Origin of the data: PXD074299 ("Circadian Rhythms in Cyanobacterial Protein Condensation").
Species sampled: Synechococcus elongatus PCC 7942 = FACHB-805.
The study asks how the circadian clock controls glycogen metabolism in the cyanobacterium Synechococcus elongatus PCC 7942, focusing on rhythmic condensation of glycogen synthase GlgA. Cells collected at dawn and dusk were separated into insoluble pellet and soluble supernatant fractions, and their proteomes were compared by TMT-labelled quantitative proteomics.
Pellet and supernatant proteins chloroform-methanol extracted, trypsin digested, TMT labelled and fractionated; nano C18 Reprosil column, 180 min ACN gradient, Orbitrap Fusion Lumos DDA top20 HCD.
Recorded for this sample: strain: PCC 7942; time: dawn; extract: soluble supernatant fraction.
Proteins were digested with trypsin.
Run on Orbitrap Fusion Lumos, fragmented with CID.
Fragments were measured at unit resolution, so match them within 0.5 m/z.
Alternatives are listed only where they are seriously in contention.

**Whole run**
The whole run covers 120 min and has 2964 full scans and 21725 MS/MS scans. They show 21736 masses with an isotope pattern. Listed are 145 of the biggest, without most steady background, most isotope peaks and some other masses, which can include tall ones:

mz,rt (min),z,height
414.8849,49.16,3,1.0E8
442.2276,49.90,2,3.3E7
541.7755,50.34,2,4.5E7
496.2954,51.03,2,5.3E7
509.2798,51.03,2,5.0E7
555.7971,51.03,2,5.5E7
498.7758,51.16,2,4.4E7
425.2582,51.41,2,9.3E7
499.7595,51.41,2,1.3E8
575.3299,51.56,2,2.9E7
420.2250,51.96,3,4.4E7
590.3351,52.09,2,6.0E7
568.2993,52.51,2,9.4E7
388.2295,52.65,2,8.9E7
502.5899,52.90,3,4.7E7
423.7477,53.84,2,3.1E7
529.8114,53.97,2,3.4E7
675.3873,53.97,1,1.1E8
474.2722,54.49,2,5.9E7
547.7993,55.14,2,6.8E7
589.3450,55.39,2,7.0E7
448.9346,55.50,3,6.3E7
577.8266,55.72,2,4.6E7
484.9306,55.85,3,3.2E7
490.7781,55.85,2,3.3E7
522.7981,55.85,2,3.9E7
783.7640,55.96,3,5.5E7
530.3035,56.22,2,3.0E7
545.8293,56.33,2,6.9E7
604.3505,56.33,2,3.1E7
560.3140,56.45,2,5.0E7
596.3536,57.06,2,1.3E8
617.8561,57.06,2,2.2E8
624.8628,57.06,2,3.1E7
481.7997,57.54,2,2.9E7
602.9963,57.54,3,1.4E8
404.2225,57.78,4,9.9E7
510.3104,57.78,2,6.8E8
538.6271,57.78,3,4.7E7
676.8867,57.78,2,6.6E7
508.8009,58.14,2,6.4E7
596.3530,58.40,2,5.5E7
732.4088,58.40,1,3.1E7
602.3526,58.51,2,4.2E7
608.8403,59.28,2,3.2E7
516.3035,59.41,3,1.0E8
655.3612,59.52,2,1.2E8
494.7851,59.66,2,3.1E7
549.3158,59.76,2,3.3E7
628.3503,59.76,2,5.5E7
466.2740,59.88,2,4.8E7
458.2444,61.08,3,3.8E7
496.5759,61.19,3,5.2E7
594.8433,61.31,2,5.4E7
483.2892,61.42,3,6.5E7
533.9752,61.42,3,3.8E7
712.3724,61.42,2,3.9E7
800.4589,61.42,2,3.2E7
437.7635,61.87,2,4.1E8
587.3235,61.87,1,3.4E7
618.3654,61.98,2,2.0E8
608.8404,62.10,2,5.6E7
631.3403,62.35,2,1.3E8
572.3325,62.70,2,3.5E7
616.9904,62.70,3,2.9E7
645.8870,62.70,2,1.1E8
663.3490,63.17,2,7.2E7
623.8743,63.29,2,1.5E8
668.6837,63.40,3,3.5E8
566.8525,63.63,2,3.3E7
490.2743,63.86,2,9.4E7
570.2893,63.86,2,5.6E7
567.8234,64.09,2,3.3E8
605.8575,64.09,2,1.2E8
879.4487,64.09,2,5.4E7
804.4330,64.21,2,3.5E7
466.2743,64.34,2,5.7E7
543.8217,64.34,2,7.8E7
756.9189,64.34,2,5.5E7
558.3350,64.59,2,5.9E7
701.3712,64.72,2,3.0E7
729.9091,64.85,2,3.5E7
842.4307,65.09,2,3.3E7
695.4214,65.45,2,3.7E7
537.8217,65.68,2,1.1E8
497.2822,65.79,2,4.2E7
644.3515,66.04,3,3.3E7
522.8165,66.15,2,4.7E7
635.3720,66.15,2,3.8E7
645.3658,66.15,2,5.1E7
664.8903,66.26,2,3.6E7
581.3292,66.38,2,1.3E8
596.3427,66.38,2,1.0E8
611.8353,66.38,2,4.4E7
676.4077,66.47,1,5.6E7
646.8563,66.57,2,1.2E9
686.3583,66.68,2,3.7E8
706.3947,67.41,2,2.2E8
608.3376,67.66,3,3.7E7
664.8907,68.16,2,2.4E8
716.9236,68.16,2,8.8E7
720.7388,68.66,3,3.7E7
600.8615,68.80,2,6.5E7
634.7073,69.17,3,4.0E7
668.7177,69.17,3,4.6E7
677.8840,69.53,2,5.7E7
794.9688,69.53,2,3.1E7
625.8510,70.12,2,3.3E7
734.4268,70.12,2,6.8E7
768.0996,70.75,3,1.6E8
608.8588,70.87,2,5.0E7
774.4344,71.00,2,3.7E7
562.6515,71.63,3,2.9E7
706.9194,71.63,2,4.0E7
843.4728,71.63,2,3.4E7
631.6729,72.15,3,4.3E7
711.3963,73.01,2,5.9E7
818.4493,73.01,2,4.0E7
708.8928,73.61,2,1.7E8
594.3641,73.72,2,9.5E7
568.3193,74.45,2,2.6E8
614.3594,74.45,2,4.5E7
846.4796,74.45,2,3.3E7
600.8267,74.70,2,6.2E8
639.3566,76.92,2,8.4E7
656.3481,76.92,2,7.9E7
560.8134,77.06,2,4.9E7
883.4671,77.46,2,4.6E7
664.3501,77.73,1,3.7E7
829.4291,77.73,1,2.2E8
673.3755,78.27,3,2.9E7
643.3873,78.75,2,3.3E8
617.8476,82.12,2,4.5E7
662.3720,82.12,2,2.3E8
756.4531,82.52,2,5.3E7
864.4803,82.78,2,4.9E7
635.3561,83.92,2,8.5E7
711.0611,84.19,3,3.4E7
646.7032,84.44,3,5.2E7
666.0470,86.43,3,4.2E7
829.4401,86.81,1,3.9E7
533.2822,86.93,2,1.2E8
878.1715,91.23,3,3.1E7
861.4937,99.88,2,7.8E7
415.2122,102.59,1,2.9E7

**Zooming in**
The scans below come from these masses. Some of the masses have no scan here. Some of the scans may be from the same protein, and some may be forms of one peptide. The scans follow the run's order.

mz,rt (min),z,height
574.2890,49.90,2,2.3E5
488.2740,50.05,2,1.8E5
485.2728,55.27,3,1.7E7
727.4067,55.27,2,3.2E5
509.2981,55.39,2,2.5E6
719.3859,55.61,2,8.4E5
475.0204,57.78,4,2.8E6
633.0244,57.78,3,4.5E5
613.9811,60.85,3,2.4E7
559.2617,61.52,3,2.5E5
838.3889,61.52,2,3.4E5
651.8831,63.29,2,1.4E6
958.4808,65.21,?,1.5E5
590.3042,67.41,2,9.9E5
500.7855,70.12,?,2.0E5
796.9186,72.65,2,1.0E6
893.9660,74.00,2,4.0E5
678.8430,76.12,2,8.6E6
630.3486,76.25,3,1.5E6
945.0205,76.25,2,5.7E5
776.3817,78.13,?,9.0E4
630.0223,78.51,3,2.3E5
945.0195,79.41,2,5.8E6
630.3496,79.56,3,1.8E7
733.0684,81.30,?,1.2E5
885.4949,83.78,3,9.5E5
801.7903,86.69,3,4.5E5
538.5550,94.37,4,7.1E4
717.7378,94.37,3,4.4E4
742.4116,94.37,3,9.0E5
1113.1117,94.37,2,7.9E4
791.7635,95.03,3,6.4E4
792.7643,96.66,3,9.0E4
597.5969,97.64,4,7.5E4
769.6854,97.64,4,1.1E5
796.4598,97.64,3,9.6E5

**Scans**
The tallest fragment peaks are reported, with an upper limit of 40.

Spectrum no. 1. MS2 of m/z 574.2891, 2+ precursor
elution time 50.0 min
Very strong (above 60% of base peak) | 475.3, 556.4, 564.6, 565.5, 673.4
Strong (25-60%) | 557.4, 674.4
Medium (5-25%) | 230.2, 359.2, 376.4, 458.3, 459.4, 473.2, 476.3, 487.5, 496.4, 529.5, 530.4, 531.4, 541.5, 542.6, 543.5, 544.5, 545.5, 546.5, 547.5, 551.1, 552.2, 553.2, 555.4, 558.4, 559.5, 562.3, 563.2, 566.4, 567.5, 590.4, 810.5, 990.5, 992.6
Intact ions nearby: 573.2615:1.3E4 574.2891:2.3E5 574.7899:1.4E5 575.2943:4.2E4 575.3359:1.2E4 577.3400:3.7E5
Sequences that fit:
1. (tmt)-GAAEDHYR - fairly confident
From: TPR repeat (Synpcc7942_1274, Q31NR5)
Peak labels: 458.3 = y3-NH3; 475.3 = y3; 476.3 = y3 M+1; 487.5 = b7(2+); 565.5 = precursor-H2O(2+); 590.4 = y4; 673.4 = b5; 674.4 = b5 M+1; 810.5 = b6

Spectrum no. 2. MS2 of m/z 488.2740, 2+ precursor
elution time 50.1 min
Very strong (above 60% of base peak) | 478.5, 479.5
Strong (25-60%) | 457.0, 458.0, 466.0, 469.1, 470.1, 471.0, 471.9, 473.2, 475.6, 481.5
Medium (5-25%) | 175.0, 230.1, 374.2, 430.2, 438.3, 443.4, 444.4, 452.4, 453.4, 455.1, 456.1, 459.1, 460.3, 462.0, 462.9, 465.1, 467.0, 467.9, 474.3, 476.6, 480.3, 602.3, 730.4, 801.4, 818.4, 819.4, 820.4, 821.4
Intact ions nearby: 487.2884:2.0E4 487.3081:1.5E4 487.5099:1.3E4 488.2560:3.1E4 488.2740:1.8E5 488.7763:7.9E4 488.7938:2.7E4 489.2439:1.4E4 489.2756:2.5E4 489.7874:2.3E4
Sequences that fit:
1. (tmt)-GSVEQAR - confident
From: Asparaginase (Synpcc7942_0166, Q31RX1)
Peak labels: 175.0 = y1; 374.2 = y3 or b2; 473.2 = b3; 474.3 = b3 M+1; 602.3 = y5 or b4; 730.4 = b5; 801.4 = b6

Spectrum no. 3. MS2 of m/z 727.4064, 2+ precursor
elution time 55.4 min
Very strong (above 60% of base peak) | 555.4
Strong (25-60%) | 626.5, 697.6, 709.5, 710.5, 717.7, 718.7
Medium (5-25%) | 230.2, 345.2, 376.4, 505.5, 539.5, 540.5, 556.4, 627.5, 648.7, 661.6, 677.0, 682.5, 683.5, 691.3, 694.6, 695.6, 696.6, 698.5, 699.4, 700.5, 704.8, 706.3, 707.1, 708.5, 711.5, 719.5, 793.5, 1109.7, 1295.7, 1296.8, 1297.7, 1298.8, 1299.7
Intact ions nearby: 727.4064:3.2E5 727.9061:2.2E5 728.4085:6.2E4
Sequences that fit:
1. (tmt)-DVYGEREK(tmt) - fairly confident
From: Phycobilisome rod-core linker polypeptide (Synpcc7942_2030, Q31LK9)
Peak labels: 345.2 = b1; 376.4 = y1; 505.5 = y2; 555.4 = y7(2+); 661.6 = y3; 718.7 = precursor-H2O(2+); 793.5 = b5; 1109.7 = y7

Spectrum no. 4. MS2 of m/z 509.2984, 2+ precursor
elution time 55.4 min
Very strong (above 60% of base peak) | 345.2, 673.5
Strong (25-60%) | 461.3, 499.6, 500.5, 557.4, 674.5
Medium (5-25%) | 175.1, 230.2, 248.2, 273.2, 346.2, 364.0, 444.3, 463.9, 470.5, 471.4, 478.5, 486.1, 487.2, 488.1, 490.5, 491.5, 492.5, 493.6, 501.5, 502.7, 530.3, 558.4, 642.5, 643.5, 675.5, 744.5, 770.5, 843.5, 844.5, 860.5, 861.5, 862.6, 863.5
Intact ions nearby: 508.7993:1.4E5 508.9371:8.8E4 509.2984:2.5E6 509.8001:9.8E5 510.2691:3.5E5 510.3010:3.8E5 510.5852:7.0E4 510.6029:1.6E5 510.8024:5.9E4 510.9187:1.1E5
Sequences that fit:
1. (tmt)-N(deam)GQITVR - confident
From: Phycobilisome rod-core linker polypeptide (Synpcc7942_2030, Q31LK9)
Peak labels: 175.1 = y1; 345.2 = b1; 470.5 = y4-H2O; 500.5 = precursor-H2O(2+); 530.3 = b3; 643.5 = b4; 673.5 = y6; 674.5 = y6 M+1; 744.5 = b5; 843.5 = b6; 844.5 = b6 M+1

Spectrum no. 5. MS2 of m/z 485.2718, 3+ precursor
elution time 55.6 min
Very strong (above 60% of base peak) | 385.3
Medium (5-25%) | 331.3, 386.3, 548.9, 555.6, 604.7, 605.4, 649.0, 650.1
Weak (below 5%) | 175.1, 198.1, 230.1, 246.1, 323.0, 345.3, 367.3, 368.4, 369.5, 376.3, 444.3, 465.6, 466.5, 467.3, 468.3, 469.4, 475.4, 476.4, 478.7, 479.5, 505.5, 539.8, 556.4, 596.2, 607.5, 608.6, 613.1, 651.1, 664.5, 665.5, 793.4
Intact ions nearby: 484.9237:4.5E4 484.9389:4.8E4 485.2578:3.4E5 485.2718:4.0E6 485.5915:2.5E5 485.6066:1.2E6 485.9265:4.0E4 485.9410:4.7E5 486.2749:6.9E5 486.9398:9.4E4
The same neutral mass as scan 3, at another charge and at about the same time. The peaks in common include scan 3's b1, b5, y1, y2 and y7(2+).
Sequences that fit:
1. (tmt)-DVYGEREK(tmt) - confident
From: Phycobilisome rod-core linker polypeptide (Synpcc7942_2030, Q31LK9)
Peak labels: 331.3 = y3(2+); 345.3 = b1; 376.3 = y1; 444.3 = b2; 475.4 = b6(2+); 505.5 = y2; 555.6 = y7(2+); 793.4 = b5

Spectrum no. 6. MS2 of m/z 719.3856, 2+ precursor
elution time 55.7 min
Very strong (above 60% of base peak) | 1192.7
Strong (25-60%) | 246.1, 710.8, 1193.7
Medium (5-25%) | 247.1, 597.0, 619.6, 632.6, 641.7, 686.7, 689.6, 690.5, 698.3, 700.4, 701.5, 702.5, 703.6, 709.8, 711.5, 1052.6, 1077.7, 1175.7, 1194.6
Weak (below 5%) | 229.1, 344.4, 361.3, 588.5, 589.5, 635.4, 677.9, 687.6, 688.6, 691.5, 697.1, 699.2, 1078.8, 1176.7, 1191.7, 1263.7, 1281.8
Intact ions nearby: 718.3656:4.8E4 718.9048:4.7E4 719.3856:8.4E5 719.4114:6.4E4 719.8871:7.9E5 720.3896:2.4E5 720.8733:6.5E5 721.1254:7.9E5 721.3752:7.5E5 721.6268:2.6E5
Sequences that fit:
1. (tmt)-RVNYSVEDAR - confident
From: DNA-directed RNA polymerase subunit alpha (rpoA, Q31L30)
Peak labels: 229.1 = y2-NH3; 246.1 = y2; 361.3 = y3; 589.5 = y5; 597.0 = b8(2+); 710.8 = precursor-H2O(2+); 1052.6 = y9; 1077.7 = b7; 1078.8 = b7 M+1; 1175.7 = b8-NH3; 1176.7 = b8-NH3 M+1; 1192.7 = b8; 1193.7 = b8 M+1; 1263.7 = b9

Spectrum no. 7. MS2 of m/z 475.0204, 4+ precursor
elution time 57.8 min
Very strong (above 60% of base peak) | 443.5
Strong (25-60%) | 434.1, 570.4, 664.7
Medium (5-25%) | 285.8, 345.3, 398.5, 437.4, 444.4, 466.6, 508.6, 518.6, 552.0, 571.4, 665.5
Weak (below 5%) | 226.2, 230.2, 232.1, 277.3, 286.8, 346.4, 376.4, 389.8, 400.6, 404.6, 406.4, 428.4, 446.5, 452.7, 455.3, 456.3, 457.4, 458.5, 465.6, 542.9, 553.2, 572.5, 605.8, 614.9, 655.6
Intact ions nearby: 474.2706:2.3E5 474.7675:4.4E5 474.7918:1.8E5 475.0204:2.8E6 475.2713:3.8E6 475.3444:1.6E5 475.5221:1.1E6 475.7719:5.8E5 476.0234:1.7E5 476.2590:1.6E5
Sequences that fit:
1. (tmt)-ELVVHAHSPQPQIGR - confident
From: DNA-directed RNA polymerase subunit alpha (rpoA, Q31L30)
Peak labels: 232.1 = y2; 285.8 = y5(2+); 345.3 = y3; 443.5 = b10(3+); 552.0 = b8(2+); 570.4 = y5; 664.7 = b10(2+)

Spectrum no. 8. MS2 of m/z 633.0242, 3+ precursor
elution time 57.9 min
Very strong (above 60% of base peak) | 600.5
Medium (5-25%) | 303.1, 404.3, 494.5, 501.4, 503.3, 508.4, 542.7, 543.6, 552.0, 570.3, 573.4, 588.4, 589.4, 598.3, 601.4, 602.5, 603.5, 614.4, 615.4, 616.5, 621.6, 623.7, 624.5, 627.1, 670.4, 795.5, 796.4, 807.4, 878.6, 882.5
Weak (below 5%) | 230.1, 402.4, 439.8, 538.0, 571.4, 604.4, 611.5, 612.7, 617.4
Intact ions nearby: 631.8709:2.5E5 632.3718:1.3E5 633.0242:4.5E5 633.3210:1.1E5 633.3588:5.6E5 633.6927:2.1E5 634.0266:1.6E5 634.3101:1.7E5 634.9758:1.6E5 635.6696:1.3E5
Sequences that fit:
1. (tmt)-ELVVHAHSPQPQIGR - confident
From: DNA-directed RNA polymerase subunit alpha (rpoA, Q31L30)
Peak labels: 439.8 = b6(2+); 508.4 = b7(2+); 552.0 = b8(2+); 570.3 = y5; 600.5 = b9(2+); 614.4 = y11(2+); 627.1 = precursor-H2O(3+); 670.4 = b4; 795.5 = y7; 796.4 = y7 M+1; 807.4 = b5; 878.6 = b6; 882.5 = y8

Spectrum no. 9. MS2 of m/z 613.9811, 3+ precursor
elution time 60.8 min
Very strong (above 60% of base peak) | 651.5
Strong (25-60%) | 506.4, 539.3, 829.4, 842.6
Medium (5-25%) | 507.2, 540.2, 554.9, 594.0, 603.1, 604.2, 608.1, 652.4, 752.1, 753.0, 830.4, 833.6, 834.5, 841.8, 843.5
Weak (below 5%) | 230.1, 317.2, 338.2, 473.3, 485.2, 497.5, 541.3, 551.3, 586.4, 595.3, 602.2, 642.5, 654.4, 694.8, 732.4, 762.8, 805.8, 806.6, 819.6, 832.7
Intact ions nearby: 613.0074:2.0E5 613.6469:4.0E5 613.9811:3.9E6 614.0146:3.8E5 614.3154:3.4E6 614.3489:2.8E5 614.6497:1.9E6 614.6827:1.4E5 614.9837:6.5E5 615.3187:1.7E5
Sequences that fit:
1. (tmt)-SSFYDK(tmt)N(deam)SNYR - fairly confident
From: Phycobilisome rod-core linker polypeptide (Synpcc7942_2030, Q31LK9)
Peak labels: 317.2 = b1; 338.2 = y2; 506.4 = y6(2+); 539.3 = y4; 540.2 = y4 M+1; 551.3 = b3; 594.0 = b6(2+); 608.1 = precursor-H2O(3+); 651.5 = b7(2+); 654.4 = y5; 752.1 = b9(2+); 829.4 = b5; 830.4 = b5 M+1; 833.6 = b10(2+)

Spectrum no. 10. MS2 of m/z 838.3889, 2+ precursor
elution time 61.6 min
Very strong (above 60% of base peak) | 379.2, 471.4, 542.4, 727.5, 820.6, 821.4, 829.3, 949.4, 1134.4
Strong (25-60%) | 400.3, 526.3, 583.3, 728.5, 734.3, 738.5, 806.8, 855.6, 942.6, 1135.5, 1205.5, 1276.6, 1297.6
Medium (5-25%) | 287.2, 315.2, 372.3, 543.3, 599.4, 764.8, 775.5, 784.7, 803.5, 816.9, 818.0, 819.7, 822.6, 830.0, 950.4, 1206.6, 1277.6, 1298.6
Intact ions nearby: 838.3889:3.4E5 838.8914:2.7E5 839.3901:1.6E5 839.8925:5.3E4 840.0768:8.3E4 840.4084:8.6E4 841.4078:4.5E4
Sequences that fit:
1. (tmt)-GIAAGQGASC(triox)GFGM(ox)R - fairly confident
From: Large ribosomal subunit protein uL15 (rplO, P31160)
Peak labels: 287.2 = b1; 372.3 = a2; 379.2 = y3; 400.3 = b2; 471.4 = b3; 526.3 = y4; 542.4 = b4; 543.3 = b4 M+1; 583.3 = y5; 599.4 = b5; 727.5 = b6; 728.5 = b6 M+1; 734.3 = y6; 821.4 = y7; 829.3 = precursor-H2O(2+); 855.6 = b8; 942.6 = b9; 949.4 = y9; 950.4 = y9 M+1; 1134.4 = y11; 1135.5 = y11 M+1; 1205.5 = y12; 1206.6 = y12 M+1; 1276.6 = y13; 1277.6 = y13 M+1; 1297.6 = b12; 1298.6 = b12 M+1

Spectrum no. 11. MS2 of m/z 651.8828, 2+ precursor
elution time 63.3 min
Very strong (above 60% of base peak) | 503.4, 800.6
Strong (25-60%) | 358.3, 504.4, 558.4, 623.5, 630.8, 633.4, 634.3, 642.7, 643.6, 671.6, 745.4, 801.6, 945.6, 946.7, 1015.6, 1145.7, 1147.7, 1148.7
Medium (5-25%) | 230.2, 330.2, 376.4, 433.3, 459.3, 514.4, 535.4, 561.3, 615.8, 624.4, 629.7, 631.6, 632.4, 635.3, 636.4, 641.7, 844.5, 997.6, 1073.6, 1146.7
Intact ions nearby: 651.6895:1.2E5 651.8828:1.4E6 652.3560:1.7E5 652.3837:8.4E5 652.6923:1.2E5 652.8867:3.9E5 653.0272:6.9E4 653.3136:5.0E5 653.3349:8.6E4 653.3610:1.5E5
Sequences that fit:
1. (tmt)-QTVLESQLR - confident
From: Phycobilisome rod-core linker polypeptide (Synpcc7942_2030, Q31LK9)
Peak labels: 330.2 = a1; 358.3 = b1; 459.3 = b2; 503.4 = y4; 504.4 = y4 M+1; 558.4 = b3; 632.4 = y5; 642.7 = precursor-H2O(2+); 671.6 = b4; 745.4 = y6; 800.6 = b5; 801.6 = b5 M+1; 844.5 = y7; 945.6 = y8; 946.7 = y8 M+1; 997.6 = b7-H2O; 1015.6 = b7

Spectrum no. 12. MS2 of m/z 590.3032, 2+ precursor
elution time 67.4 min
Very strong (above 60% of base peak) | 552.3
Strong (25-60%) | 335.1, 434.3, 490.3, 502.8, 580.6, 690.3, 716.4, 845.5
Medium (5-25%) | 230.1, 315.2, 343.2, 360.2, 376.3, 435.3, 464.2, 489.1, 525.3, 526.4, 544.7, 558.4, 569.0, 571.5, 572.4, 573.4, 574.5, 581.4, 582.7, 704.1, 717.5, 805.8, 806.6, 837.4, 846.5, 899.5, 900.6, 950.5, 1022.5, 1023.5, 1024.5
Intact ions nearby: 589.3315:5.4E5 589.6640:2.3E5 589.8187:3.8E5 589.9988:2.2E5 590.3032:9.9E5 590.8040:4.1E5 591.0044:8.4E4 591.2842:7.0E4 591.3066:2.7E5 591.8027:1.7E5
Sequences that fit:
1. (tmt)-LFPEEC(cam)R - confident
From: Alkaline phosphatase synthesis transcriptional regulatory protein SphR (sphR, P39663)
Peak labels: 315.2 = a1; 335.1 = y2; 343.2 = b1; 464.2 = y3; 490.3 = b2; 690.3 = y5; 716.4 = b4; 717.5 = b4 M+1; 837.4 = y6; 845.5 = b5; 846.5 = b5 M+1

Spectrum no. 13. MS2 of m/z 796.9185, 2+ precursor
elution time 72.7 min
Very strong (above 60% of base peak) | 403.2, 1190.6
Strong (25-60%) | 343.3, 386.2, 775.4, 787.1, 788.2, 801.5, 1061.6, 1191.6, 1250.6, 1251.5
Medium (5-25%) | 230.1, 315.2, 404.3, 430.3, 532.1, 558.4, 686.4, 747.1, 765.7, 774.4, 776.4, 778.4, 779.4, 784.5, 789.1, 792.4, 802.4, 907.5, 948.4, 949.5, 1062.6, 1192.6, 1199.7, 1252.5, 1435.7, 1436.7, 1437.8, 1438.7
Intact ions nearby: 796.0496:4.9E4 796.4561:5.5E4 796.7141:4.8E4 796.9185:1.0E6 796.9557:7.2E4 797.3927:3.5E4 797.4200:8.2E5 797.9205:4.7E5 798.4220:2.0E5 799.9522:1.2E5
Sequences that fit:
1. (tmt)-ISQQDFIEPMR - confident
From: Trk system potassium uptake protein TrkA (Synpcc7942_1265, Q31NS4)
Peak labels: 315.2 = a1; 343.3 = b1; 386.2 = y3-NH3; 403.2 = y3; 404.3 = y3 M+1; 430.3 = b2; 532.1 = y4; 558.4 = b3; 686.4 = b4; 774.4 = y6-H2O; 775.4 = y6-NH3; 776.4 = y6-NH3 M+1; 788.2 = precursor-H2O(2+); 792.4 = y6; 801.5 = b5; 802.4 = b5 M+1; 907.5 = y7; 948.4 = b6; 949.5 = b6 M+1; 1061.6 = b7; 1062.6 = b7 M+1; 1190.6 = b8; 1191.6 = b8 M+1; 1250.6 = y10; 1251.5 = y10 M+1

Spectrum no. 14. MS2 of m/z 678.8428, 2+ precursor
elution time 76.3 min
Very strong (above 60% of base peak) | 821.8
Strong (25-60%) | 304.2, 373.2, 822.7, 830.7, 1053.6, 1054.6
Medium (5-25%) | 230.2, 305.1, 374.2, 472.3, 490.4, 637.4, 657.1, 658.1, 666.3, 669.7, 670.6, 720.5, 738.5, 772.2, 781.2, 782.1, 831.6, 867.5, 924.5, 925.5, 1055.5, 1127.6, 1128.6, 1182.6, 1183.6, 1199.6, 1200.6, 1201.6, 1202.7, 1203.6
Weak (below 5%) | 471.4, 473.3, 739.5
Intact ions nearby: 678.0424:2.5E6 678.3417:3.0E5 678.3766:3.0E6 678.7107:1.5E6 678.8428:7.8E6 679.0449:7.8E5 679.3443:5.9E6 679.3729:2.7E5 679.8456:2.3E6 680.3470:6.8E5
Sequences that fit:
1. (tmt)-PYFTWEER - confident
From: Uncharacterized protein (Synpcc7942_2447, Q31KE2)
Peak labels: 304.2 = y2; 472.3 = b2-H2O; 490.4 = b2; 637.4 = b3; 669.7 = precursor-H2O(2+); 738.5 = b4; 739.5 = b4 M+1; 867.5 = y6; 924.5 = b5; 925.5 = b5 M+1; 1053.6 = b6; 1054.6 = b6 M+1; 1182.6 = b7; 1183.6 = b7 M+1

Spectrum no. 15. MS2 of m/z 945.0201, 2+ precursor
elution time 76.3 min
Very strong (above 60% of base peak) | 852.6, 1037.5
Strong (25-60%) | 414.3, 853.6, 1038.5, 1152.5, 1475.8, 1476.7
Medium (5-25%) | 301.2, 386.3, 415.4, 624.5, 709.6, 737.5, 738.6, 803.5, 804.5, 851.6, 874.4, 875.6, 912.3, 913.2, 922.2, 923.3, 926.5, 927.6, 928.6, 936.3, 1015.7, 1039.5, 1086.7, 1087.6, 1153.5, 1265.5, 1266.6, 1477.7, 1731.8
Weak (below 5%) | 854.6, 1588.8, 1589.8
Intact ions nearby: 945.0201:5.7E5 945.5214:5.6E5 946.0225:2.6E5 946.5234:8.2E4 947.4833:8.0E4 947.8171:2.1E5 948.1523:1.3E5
Sequences that fit:
1. (tmt)-ALPLLN(deam)YAPTTQNSR - confident
From: Phycobilisome rod-core linker polypeptide (Synpcc7942_2030, Q31LK9)
Peak labels: 301.2 = b1; 386.3 = a2; 414.3 = b2; 415.4 = b2 M+1; 624.5 = b4; 709.6 = a5; 737.5 = b5; 803.5 = y7; 804.5 = y7 M+1; 852.6 = b6; 853.6 = b6 M+1; 874.4 = y8; 875.6 = y8 M+1; 936.3 = precursor-H2O(2+); 1015.7 = b7; 1037.5 = y9; 1038.5 = y9 M+1; 1086.7 = b8; 1087.6 = b8 M+1; 1152.5 = y10; 1153.5 = y10 M+1; 1265.5 = y11; 1266.6 = y11 M+1; 1475.8 = y13; 1476.7 = y13 M+1; 1588.8 = y14; 1589.8 = y14 M+1

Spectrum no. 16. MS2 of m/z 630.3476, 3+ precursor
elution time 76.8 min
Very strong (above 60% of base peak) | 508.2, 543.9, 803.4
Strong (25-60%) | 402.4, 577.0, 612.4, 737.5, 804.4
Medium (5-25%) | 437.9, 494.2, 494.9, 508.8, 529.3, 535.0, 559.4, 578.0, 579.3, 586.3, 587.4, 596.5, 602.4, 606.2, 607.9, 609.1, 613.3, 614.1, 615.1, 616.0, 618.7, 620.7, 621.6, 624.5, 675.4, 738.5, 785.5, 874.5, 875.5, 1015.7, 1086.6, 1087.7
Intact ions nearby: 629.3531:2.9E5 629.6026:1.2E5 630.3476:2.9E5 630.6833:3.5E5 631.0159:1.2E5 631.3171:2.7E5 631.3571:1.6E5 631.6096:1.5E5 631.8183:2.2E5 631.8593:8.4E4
Same neutral mass as scan 15, at another charge and at about the same time. Recurring here: that scan's b5, b7, b8, y7 and y8.
Sequences that fit:
1. (tmt)-ALPLLN(deam)YAPTTQNSR - leaning
From: Phycobilisome rod-core linker polypeptide (Synpcc7942_2030, Q31LK9), if the peptide is right
Peak labels: 402.4 = y7(2+); 437.9 = y8(2+); 508.2 = b7(2+); 535.0 = b8-H2O(2+); 543.9 = b8(2+); 577.0 = y10(2+); 587.4 = y5-H2O; 596.5 = a4; 737.5 = b5; 803.4 = y7; 804.4 = y7 M+1; 874.5 = y8; 875.5 = y8 M+1; 1015.7 = b7; 1086.6 = b8; 1087.7 = b8 M+1

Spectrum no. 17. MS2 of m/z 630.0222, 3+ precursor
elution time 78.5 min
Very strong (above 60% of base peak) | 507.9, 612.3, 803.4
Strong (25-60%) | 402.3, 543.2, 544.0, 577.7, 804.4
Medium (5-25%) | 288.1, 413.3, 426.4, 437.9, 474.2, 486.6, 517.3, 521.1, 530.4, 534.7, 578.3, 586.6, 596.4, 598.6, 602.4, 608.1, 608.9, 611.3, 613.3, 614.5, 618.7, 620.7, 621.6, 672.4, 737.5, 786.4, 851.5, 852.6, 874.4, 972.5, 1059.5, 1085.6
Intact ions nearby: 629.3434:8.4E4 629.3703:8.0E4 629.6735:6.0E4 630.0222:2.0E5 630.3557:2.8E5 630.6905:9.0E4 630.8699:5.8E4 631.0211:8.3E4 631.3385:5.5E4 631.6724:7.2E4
Relative to scan 15, the neutral mass is about 0.98 Da lighter. The peaks in common include scan 15's b5, y7 and y8.
Sequences that fit:
1. (tmt)-ALPLLNYAPTTQNSR - fairly confident
From: Phycobilisome rod-core linker polypeptide (Synpcc7942_2030, Q31LK9)
Peak labels: 402.3 = y7(2+); 426.4 = b6(2+); 437.9 = y8(2+); 507.9 = b7(2+); 543.2 = b8(2+); 596.4 = a4; 737.5 = b5; 803.4 = y7; 804.4 = y7 M+1; 851.5 = b6; 852.6 = b6 M+1; 874.4 = y8; 1085.6 = b8

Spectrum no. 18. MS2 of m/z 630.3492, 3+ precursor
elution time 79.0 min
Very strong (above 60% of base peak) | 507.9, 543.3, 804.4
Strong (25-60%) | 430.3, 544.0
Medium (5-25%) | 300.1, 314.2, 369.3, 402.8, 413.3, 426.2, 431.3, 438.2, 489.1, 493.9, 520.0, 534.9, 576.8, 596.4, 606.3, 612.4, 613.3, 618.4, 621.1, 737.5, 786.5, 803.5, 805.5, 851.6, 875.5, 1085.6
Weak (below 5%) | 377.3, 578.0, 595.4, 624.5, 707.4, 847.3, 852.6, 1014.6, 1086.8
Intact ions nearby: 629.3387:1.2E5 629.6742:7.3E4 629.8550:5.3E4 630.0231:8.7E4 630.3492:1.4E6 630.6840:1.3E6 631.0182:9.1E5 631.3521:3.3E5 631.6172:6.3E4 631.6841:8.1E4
Relative to scan 17, this peptide measures about 0.98 Da heavier. The peaks in common include that scan's b5, b6, b7(2+), b8, b8(2+), y7(2+) and y8(2+).
Sequences that fit:
1. (tmt)-ALPLLNYAPTTQN(deam)SR - leaning
2. (tmt)-ALPLLNYAPTTQ(deam)NSR - doubtful
Localization is not certain.
From: Phycobilisome rod-core linker polypeptide (Synpcc7942_2030, Q31LK9)
Peak labels, taking the likeliest candidate: 377.3 = y3; 402.8 = y7(2+); 438.2 = y8(2+); 507.9 = b7(2+); 520.0 = y9(2+); 543.3 = b8(2+); 576.8 = y10(2+); 596.4 = a4; 606.3 = y5; 624.5 = b4; 707.4 = y6; 737.5 = b5; 804.4 = y7; 805.5 = y7 M+1; 851.6 = b6; 852.6 = b6 M+1; 875.5 = y8; 1014.6 = b7; 1085.6 = b8; 1086.8 = b8 M+1

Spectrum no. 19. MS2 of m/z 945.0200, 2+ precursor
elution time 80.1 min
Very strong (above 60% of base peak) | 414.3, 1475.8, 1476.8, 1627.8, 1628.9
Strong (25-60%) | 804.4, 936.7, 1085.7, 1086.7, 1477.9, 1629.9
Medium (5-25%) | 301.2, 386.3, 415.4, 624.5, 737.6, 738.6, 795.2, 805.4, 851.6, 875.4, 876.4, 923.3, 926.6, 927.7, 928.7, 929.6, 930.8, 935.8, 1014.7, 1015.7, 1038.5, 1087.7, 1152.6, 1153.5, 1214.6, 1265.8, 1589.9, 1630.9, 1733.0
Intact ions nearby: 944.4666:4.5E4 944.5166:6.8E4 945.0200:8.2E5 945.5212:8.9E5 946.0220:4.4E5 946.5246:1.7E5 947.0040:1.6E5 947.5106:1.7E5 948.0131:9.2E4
The same precursor as scan 15, but 4 min later. A modification may sit on another residue here, which would move the fragments between the two sites. Shared peaks include that scan's b1, b2, b4, b5, y10 and y13.
Sequences that fit:
1. (tmt)-ALPLLNYAPTTQN(deam)SR - fairly confident
2. (tmt)-ALPLLNYAPTTQ(deam)NSR - doubtful
Localization is not certain.
From: Phycobilisome rod-core linker polypeptide (Synpcc7942_2030, Q31LK9)
Peak labels, taking the likeliest candidate: 301.2 = b1; 386.3 = a2; 414.3 = b2; 415.4 = b2 M+1; 624.5 = b4; 737.6 = b5; 795.2 = y14(2+); 804.4 = y7; 805.4 = y7 M+1; 851.6 = b6; 875.4 = y8; 876.4 = y8 M+1; 935.8 = precursor-H2O(2+); 1014.7 = b7; 1015.7 = b7 M+1; 1038.5 = y9; 1085.7 = b8; 1086.7 = b8 M+1; 1152.6 = y10; 1153.5 = y10 M+1; 1265.8 = b10-H2O or y11; 1475.8 = y13; 1476.8 = y13 M+1; 1627.8 = b13; 1628.9 = b13 M+1

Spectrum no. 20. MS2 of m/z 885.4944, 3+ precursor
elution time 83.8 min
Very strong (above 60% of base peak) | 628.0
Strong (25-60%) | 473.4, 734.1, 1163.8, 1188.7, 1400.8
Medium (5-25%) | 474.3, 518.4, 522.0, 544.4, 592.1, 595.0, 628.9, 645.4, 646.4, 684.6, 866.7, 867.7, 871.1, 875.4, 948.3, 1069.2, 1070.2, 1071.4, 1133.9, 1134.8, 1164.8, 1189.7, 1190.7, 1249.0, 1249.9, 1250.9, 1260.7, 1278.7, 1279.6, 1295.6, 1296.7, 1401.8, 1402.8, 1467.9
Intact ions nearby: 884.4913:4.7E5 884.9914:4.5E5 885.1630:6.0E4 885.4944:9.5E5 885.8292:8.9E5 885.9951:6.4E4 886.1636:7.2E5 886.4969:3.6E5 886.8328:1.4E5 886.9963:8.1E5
Sequences that fit:
1. (tmt)-VGQALSTRPDLVPPAYLEELTR - confident
From: Protein kinase domain-containing protein (Synpcc7942_1778, Q31MB1)
Peak labels: 518.4 = y4; 522.0 = b8(2+); 595.0 = y10(2+); 628.0 = b10(2+); 684.6 = b11(2+); 734.1 = b12(2+); 866.7 = b15(2+); 948.3 = b16(2+); 1069.2 = b18(2+); 1133.9 = b19(2+); 1163.8 = y21(2+); 1188.7 = y10; 1189.7 = y10 M+1; 1400.8 = y12; 1401.8 = y12 M+1

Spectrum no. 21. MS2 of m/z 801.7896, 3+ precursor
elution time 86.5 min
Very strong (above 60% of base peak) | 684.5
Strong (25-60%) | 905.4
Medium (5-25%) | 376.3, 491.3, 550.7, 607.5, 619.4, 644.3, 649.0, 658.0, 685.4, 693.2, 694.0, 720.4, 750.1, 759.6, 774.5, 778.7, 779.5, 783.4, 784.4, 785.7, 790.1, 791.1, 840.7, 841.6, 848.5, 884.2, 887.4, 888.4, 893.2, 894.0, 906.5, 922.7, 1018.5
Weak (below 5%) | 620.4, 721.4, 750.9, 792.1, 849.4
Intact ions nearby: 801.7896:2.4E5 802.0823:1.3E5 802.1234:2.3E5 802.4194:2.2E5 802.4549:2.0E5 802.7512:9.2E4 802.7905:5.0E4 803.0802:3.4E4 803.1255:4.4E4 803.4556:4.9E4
Sequences that fit:
1. (tmt)-TAEIPVLM(ox)LTALGQTQDK(tmt) - confident
From: DNA-binding dual master transcriptional regulator RpaA (rpaA, Q31S42)
Peak labels: 376.3 = y1; 491.3 = y2; 607.5 = b9(2+); 619.4 = y3; 620.4 = y3 M+1; 644.3 = b4; 649.0 = b10-H2O(2+); 658.0 = b10(2+); 684.5 = b11-H2O(2+); 720.4 = y4; 721.4 = y4 M+1; 750.1 = b12(2+); 778.7 = b13(2+); 848.5 = y5; 849.4 = y5 M+1; 884.2 = b15-H2O(2+); 887.4 = y6-H2O; 893.2 = b15(2+); 905.4 = y6; 906.5 = y6 M+1; 1018.5 = y7

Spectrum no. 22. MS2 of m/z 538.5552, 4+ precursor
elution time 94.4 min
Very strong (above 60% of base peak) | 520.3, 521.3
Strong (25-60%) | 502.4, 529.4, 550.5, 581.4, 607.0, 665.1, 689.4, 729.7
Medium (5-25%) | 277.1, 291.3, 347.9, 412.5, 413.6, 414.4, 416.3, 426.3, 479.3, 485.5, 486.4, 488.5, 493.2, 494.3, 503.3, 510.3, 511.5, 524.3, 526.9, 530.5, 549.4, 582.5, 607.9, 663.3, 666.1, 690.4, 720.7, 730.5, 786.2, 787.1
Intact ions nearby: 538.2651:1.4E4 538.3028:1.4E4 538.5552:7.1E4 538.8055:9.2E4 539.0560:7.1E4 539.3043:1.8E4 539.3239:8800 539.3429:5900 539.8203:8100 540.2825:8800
Sequences that fit:
1. (tmt)-LTHLEFELLHC(cam)LLQR - confident
From: DNA-binding dual master transcriptional regulator RpaA (rpaA, Q31S42)
Peak labels: 291.3 = b3(2+); 347.9 = b4(2+); 412.5 = b5(2+); 416.3 = y3; 426.3 = b2-H2O; 511.5 = y4-H2O; 526.9 = y8(2+); 529.4 = y4; 530.5 = y4 M+1; 550.5 = b7(2+); 581.4 = b3; 582.5 = b3 M+1; 607.0 = b8(2+); 665.1 = y10(2+); 689.4 = y5; 690.4 = y5 M+1; 729.7 = y11(2+); 786.2 = y12(2+)

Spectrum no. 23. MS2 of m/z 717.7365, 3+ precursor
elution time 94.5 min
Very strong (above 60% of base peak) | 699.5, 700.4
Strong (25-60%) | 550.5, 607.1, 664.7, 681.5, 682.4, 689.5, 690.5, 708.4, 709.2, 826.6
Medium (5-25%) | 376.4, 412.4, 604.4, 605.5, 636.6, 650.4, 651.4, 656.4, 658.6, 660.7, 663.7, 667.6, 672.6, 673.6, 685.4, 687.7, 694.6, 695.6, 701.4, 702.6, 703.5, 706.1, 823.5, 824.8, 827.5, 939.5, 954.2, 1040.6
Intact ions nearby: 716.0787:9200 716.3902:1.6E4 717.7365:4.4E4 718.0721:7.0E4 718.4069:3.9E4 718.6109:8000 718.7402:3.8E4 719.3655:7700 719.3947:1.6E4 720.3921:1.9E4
Same neutral mass as scan 22, in a different charge state and at about the same time. Recurring here: that scan's b5(2+), b7(2+), b8(2+) and y5.
Sequences that fit:
1. (tmt)-LTHLEFELLHC(cam)LLQR - fairly confident
From: DNA-binding dual master transcriptional regulator RpaA (rpaA, Q31S42)
Peak labels: 412.4 = b5(2+); 550.5 = b7(2+); 607.1 = b8(2+); 663.7 = b9(2+); 689.5 = y5; 694.6 = b4; 823.5 = b5; 826.6 = y6; 827.5 = y6 M+1; 939.5 = y7

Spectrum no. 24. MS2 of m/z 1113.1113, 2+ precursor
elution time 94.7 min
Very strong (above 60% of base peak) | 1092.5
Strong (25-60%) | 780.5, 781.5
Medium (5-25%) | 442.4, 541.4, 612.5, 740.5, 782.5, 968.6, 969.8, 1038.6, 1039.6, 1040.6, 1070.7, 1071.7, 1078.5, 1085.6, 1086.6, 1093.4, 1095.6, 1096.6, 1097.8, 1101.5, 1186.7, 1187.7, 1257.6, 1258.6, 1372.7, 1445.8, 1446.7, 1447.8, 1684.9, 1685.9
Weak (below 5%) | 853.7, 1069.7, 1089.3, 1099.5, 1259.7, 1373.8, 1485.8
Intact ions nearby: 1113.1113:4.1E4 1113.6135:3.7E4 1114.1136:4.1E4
Sequences that fit:
1. (tmt)-LVVAQIDAFGSDPVVYFR - confident
From: Lipoprotein (Synpcc7942_0168, Q31RW9)
Peak labels: 442.4 = b2; 541.4 = b3; 612.5 = b4; 740.5 = b5; 780.5 = y6; 781.5 = y6 M+1; 853.7 = b6; 968.6 = b7; 969.8 = b7 M+1; 1039.6 = b8 or y9; 1186.7 = b9; 1187.7 = b9 M+1; 1257.6 = y11; 1258.6 = y11 M+1; 1372.7 = y12; 1373.8 = y12 M+1; 1445.8 = b12; 1446.7 = b12 M+1; 1485.8 = y13; 1684.9 = y15; 1685.9 = y15 M+1

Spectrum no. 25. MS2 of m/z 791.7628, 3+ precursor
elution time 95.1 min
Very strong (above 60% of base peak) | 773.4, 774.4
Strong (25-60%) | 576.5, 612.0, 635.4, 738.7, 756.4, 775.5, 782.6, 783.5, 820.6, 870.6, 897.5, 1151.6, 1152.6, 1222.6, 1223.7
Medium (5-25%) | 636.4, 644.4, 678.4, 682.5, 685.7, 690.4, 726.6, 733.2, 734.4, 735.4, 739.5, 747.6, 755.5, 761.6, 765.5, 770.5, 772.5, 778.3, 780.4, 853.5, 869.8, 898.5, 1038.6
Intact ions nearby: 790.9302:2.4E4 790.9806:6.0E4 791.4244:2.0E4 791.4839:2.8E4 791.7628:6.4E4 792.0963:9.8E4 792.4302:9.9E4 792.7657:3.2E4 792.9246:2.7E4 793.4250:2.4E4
Sequences that fit:
1. (tmt)-FAELYGQLPDIYVPSIYR - fairly confident
From: Protein kinase domain-containing protein (Synpcc7942_1778, Q31MB1)
Peak labels: 576.5 = b8(2+); 612.0 = y10(2+); 635.4 = y5; 636.4 = y5 M+1; 682.5 = b10(2+); 690.4 = b4; 734.4 = y6; 738.7 = b11(2+); 820.6 = b12(2+); 853.5 = b5; 897.5 = y7; 898.5 = y7 M+1; 1038.6 = b7; 1151.6 = b8; 1152.6 = b8 M+1; 1222.6 = y10

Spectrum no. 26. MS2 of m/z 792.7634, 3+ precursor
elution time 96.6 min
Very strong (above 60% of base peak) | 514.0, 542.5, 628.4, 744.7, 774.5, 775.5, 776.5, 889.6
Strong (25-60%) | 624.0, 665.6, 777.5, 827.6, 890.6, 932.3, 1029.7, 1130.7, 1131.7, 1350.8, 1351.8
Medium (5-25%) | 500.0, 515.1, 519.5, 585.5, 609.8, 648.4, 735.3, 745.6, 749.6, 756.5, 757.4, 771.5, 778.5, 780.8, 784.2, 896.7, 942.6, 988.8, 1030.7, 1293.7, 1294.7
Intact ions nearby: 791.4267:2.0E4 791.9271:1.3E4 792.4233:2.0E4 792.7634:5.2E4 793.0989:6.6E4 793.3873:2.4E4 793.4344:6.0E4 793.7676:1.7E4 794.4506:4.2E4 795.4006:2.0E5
Sequences that fit:
1. (tmt)-AAFEQLHGYTSDLEALLLR - confident
From: tRNA (cytidine/uridine-2'-O-)-methyltransferase TrmJ (trmJ, Q31MT7)
Peak labels: 514.0 = b7(2+); 519.5 = b3; 542.5 = b8(2+); 585.5 = y5; 624.0 = b9(2+); 648.4 = b4; 665.6 = b10-H2O(2+); 744.7 = y13(2+); 775.5 = b12(2+); 827.6 = y7; 889.6 = b6; 890.6 = b6 M+1; 896.7 = b14(2+); 932.3 = b15(2+); 942.6 = y8; 988.8 = b16(2+); 1029.7 = y9; 1030.7 = y9 M+1; 1130.7 = y10; 1131.7 = y10 M+1; 1293.7 = y11; 1294.7 = y11 M+1; 1350.8 = y12; 1351.8 = y12 M+1

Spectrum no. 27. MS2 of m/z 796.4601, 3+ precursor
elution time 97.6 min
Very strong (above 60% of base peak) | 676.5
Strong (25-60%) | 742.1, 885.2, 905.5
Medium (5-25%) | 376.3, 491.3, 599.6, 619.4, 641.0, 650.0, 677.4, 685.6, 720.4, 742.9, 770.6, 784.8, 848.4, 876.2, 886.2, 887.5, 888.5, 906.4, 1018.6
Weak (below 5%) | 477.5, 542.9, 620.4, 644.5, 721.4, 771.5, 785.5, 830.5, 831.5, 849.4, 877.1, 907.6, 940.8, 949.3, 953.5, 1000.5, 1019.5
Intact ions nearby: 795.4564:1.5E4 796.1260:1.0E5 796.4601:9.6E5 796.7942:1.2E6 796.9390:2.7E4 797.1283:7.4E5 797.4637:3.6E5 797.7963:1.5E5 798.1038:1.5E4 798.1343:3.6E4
Relative to scan 21, the neutral mass is about 15.99 Da lighter. The peaks in common include that scan's b4, y1, y2, y3, y4, y5, y6 and y7. Moved by the same mass, divided by the ion's charge: scan 21's b9(2+) to 599.6, b10(2+) to 650.0, b12(2+) to 742.1, b13(2+) to 770.6, b15(2+) to 885.2.
Sequences that fit:
1. (tmt)-TAEIPVLMLTALGQTQDK(tmt) - confident
From: DNA-binding dual master transcriptional regulator RpaA (rpaA, Q31S42)
Peak labels: 376.3 = y1; 491.3 = y2; 599.6 = b9(2+); 619.4 = y3; 620.4 = y3 M+1; 641.0 = b10-H2O(2+); 644.5 = b4; 650.0 = b10(2+); 676.5 = b11-H2O(2+); 685.6 = b11(2+); 720.4 = y4; 721.4 = y4 M+1; 742.1 = b12(2+); 770.6 = b13(2+); 830.5 = y5-H2O; 831.5 = y5-NH3; 848.4 = y5; 849.4 = y5 M+1; 885.2 = b15(2+); 887.5 = y6-H2O; 905.5 = y6; 906.4 = y6 M+1; 953.5 = b7; 1000.5 = y7-H2O; 1018.6 = y7; 1019.5 = y7 M+1

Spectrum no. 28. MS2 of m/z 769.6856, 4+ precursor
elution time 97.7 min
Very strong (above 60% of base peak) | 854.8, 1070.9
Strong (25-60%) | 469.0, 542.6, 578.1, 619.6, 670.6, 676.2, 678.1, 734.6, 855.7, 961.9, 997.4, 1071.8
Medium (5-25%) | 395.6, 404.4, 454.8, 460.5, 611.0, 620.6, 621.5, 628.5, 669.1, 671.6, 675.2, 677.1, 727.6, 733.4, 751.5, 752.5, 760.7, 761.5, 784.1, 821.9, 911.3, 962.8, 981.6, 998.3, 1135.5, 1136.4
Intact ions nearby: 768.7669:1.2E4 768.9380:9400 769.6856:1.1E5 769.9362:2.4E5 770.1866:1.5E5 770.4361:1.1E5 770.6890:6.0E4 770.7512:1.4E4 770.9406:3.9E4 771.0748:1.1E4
Sequences that fit:
1. (tmt)-IGGVNHEFATIPGVREDVLDILLNVR - fairly confident
From: DNA-directed RNA polymerase subunit alpha (rpoA, Q31L30)
Peak labels: 404.4 = b6(2+); 469.0 = b7(2+); 542.6 = b8(2+); 578.1 = b9(2+); 628.5 = b10(2+); 670.6 = b5; 671.6 = b5 M+1; 727.6 = y6; 733.4 = b12(2+); 784.1 = b20(3+); 821.9 = b21(3+); 854.8 = y15(2+); 911.3 = y16(2+); 961.9 = y17(2+); 997.4 = y18(2+); 1070.9 = y19(2+); 1135.5 = y20(2+)

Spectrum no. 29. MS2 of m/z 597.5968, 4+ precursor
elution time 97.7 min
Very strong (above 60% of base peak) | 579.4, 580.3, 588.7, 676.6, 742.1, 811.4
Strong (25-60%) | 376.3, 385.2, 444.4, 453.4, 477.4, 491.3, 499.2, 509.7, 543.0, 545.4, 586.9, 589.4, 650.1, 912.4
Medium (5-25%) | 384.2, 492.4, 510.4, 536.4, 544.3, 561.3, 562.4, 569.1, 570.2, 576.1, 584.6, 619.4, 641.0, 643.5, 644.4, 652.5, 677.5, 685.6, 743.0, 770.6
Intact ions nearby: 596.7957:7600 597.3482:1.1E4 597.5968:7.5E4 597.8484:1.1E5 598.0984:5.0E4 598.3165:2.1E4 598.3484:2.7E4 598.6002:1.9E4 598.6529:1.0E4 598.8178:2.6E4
Same neutral mass as scan 27, at another charge and at about the same time. Shared peaks include that scan's b4, b10(2+), b11(2+), b12(2+), b13(2+), y1, y2 and y3.
Sequences that fit:
1. (tmt)-TAEIPVLMLTALGQTQDK(tmt) - fairly confident
From: DNA-binding dual master transcriptional regulator RpaA (rpaA, Q31S42)
Peak labels: 376.3 = y1; 384.2 = b2-H2O; 453.4 = y6(2+); 491.3 = y2; 492.4 = y2 M+1; 545.4 = y8(2+); 619.4 = y3; 641.0 = b10-H2O(2+); 643.5 = y10-H2O(2+); 644.4 = b4; 650.1 = b10(2+); 652.5 = y10(2+); 676.6 = b11-H2O(2+); 685.6 = b11(2+); 742.1 = b12(2+); 770.6 = b13(2+)

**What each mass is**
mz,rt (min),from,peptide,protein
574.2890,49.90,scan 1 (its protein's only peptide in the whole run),(tmt)-GAAEDHYR,TPR repeat (Q31NR5) (rests on one peptide)
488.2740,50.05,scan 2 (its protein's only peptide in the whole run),(tmt)-GSVEQAR,Asparaginase (Q31RX1) (rests on one peptide)
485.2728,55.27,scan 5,(tmt)-DVYGEREK(tmt),Phycobilisome rod-core linker polypeptide (Q31LK9)
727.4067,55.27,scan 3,(tmt)-DVYGEREK(tmt),Phycobilisome rod-core linker polypeptide (Q31LK9)
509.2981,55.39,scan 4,(tmt)-N(deam)GQITVR,Phycobilisome rod-core linker polypeptide (Q31LK9)
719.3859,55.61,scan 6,(tmt)-RVNYSVEDAR,rpoA
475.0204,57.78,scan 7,(tmt)-ELVVHAHSPQPQIGR,rpoA
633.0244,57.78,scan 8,(tmt)-ELVVHAHSPQPQIGR,rpoA
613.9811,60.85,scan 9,(tmt)-SSFYDK(tmt)N(deam)SNYR,Phycobilisome rod-core linker polypeptide (Q31LK9)
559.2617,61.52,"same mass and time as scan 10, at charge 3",(tmt)-GIAAGQGASC(triox)GFGM(ox)R,rplO
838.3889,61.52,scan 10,(tmt)-GIAAGQGASC(triox)GFGM(ox)R,rplO
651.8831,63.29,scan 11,(tmt)-QTVLESQLR,Phycobilisome rod-core linker polypeptide (Q31LK9)
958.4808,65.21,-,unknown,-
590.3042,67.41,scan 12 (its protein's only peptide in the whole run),(tmt)-LFPEEC(cam)R,sphR (rests on one peptide)
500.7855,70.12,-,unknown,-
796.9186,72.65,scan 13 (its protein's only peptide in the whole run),(tmt)-ISQQDFIEPMR,Trk system potassium uptake protein TrkA (Q31NS4) (rests on one peptide)
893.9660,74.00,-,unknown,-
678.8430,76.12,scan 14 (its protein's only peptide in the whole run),(tmt)-PYFTWEER,Uncharacterized protein (Q31KE2) (rests on one peptide)
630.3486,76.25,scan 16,(tmt)-ALPLLN(deam)YAPTTQNSR (uncertain),"Phycobilisome rod-core linker polypeptide (Q31LK9), if the peptide is right"
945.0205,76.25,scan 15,(tmt)-ALPLLN(deam)YAPTTQNSR,Phycobilisome rod-core linker polypeptide (Q31LK9)
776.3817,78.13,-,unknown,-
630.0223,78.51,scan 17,(tmt)-ALPLLNYAPTTQNSR,Phycobilisome rod-core linker polypeptide (Q31LK9)
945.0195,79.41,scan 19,(tmt)-ALPLLNYAPTTQN(deam)SR (site uncertain),Phycobilisome rod-core linker polypeptide (Q31LK9)
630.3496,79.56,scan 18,(tmt)-ALPLLNYAPTTQN(deam)SR (site uncertain),Phycobilisome rod-core linker polypeptide (Q31LK9)
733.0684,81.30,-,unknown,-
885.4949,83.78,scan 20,(tmt)-VGQALSTRPDLVPPAYLEELTR,Protein kinase domain-containing protein (Q31MB1)
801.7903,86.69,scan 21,(tmt)-TAEIPVLM(ox)LTALGQTQDK(tmt),rpaA
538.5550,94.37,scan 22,(tmt)-LTHLEFELLHC(cam)LLQR,rpaA
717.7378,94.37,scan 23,(tmt)-LTHLEFELLHC(cam)LLQR,rpaA
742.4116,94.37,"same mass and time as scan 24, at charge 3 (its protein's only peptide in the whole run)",(tmt)-LVVAQIDAFGSDPVVYFR,Lipoprotein (Q31RW9) (rests on one peptide)
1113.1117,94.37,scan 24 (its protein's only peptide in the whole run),(tmt)-LVVAQIDAFGSDPVVYFR,Lipoprotein (Q31RW9) (rests on one peptide)
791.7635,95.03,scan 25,(tmt)-FAELYGQLPDIYVPSIYR,Protein kinase domain-containing protein (Q31MB1)
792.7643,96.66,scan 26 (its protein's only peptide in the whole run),(tmt)-AAFEQLHGYTSDLEALLLR,trmJ (rests on one peptide)
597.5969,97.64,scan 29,(tmt)-TAEIPVLMLTALGQTQDK(tmt),rpaA
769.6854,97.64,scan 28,(tmt)-IGGVNHEFATIPGVREDVLDILLNVR,rpoA
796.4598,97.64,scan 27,(tmt)-TAEIPVLMLTALGQTQDK(tmt),rpaA

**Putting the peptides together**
- Scans 3, 4, 5, 9, 11, 15, 17, 18 and 19: 5 peptides of Phycobilisome rod-core linker polypeptide (Synpcc7942_2030, Q31LK9). These scans cover residues 2-16, 63-78, 92-102 and 115-122 of its 250 residues. Scan 16 may belong here too.
- Scans 6, 7, 8 and 28: 3 peptides of DNA-directed RNA polymerase subunit alpha (rpoA, Q31L30). These scans cover residues 57-97 and 174-183 of its 309 residues.
- Scans 20 and 25: 2 peptides of Protein kinase domain-containing protein (Synpcc7942_1778, Q31MB1). These scans cover residues 87-108 and 229-246 of its 619 residues.
- Scans 21, 22, 23, 27 and 29: 2 peptides of DNA-binding dual master transcriptional regulator RpaA (rpaA, Q31S42). These scans cover residues 74-91 and 159-173 of its 249 residues.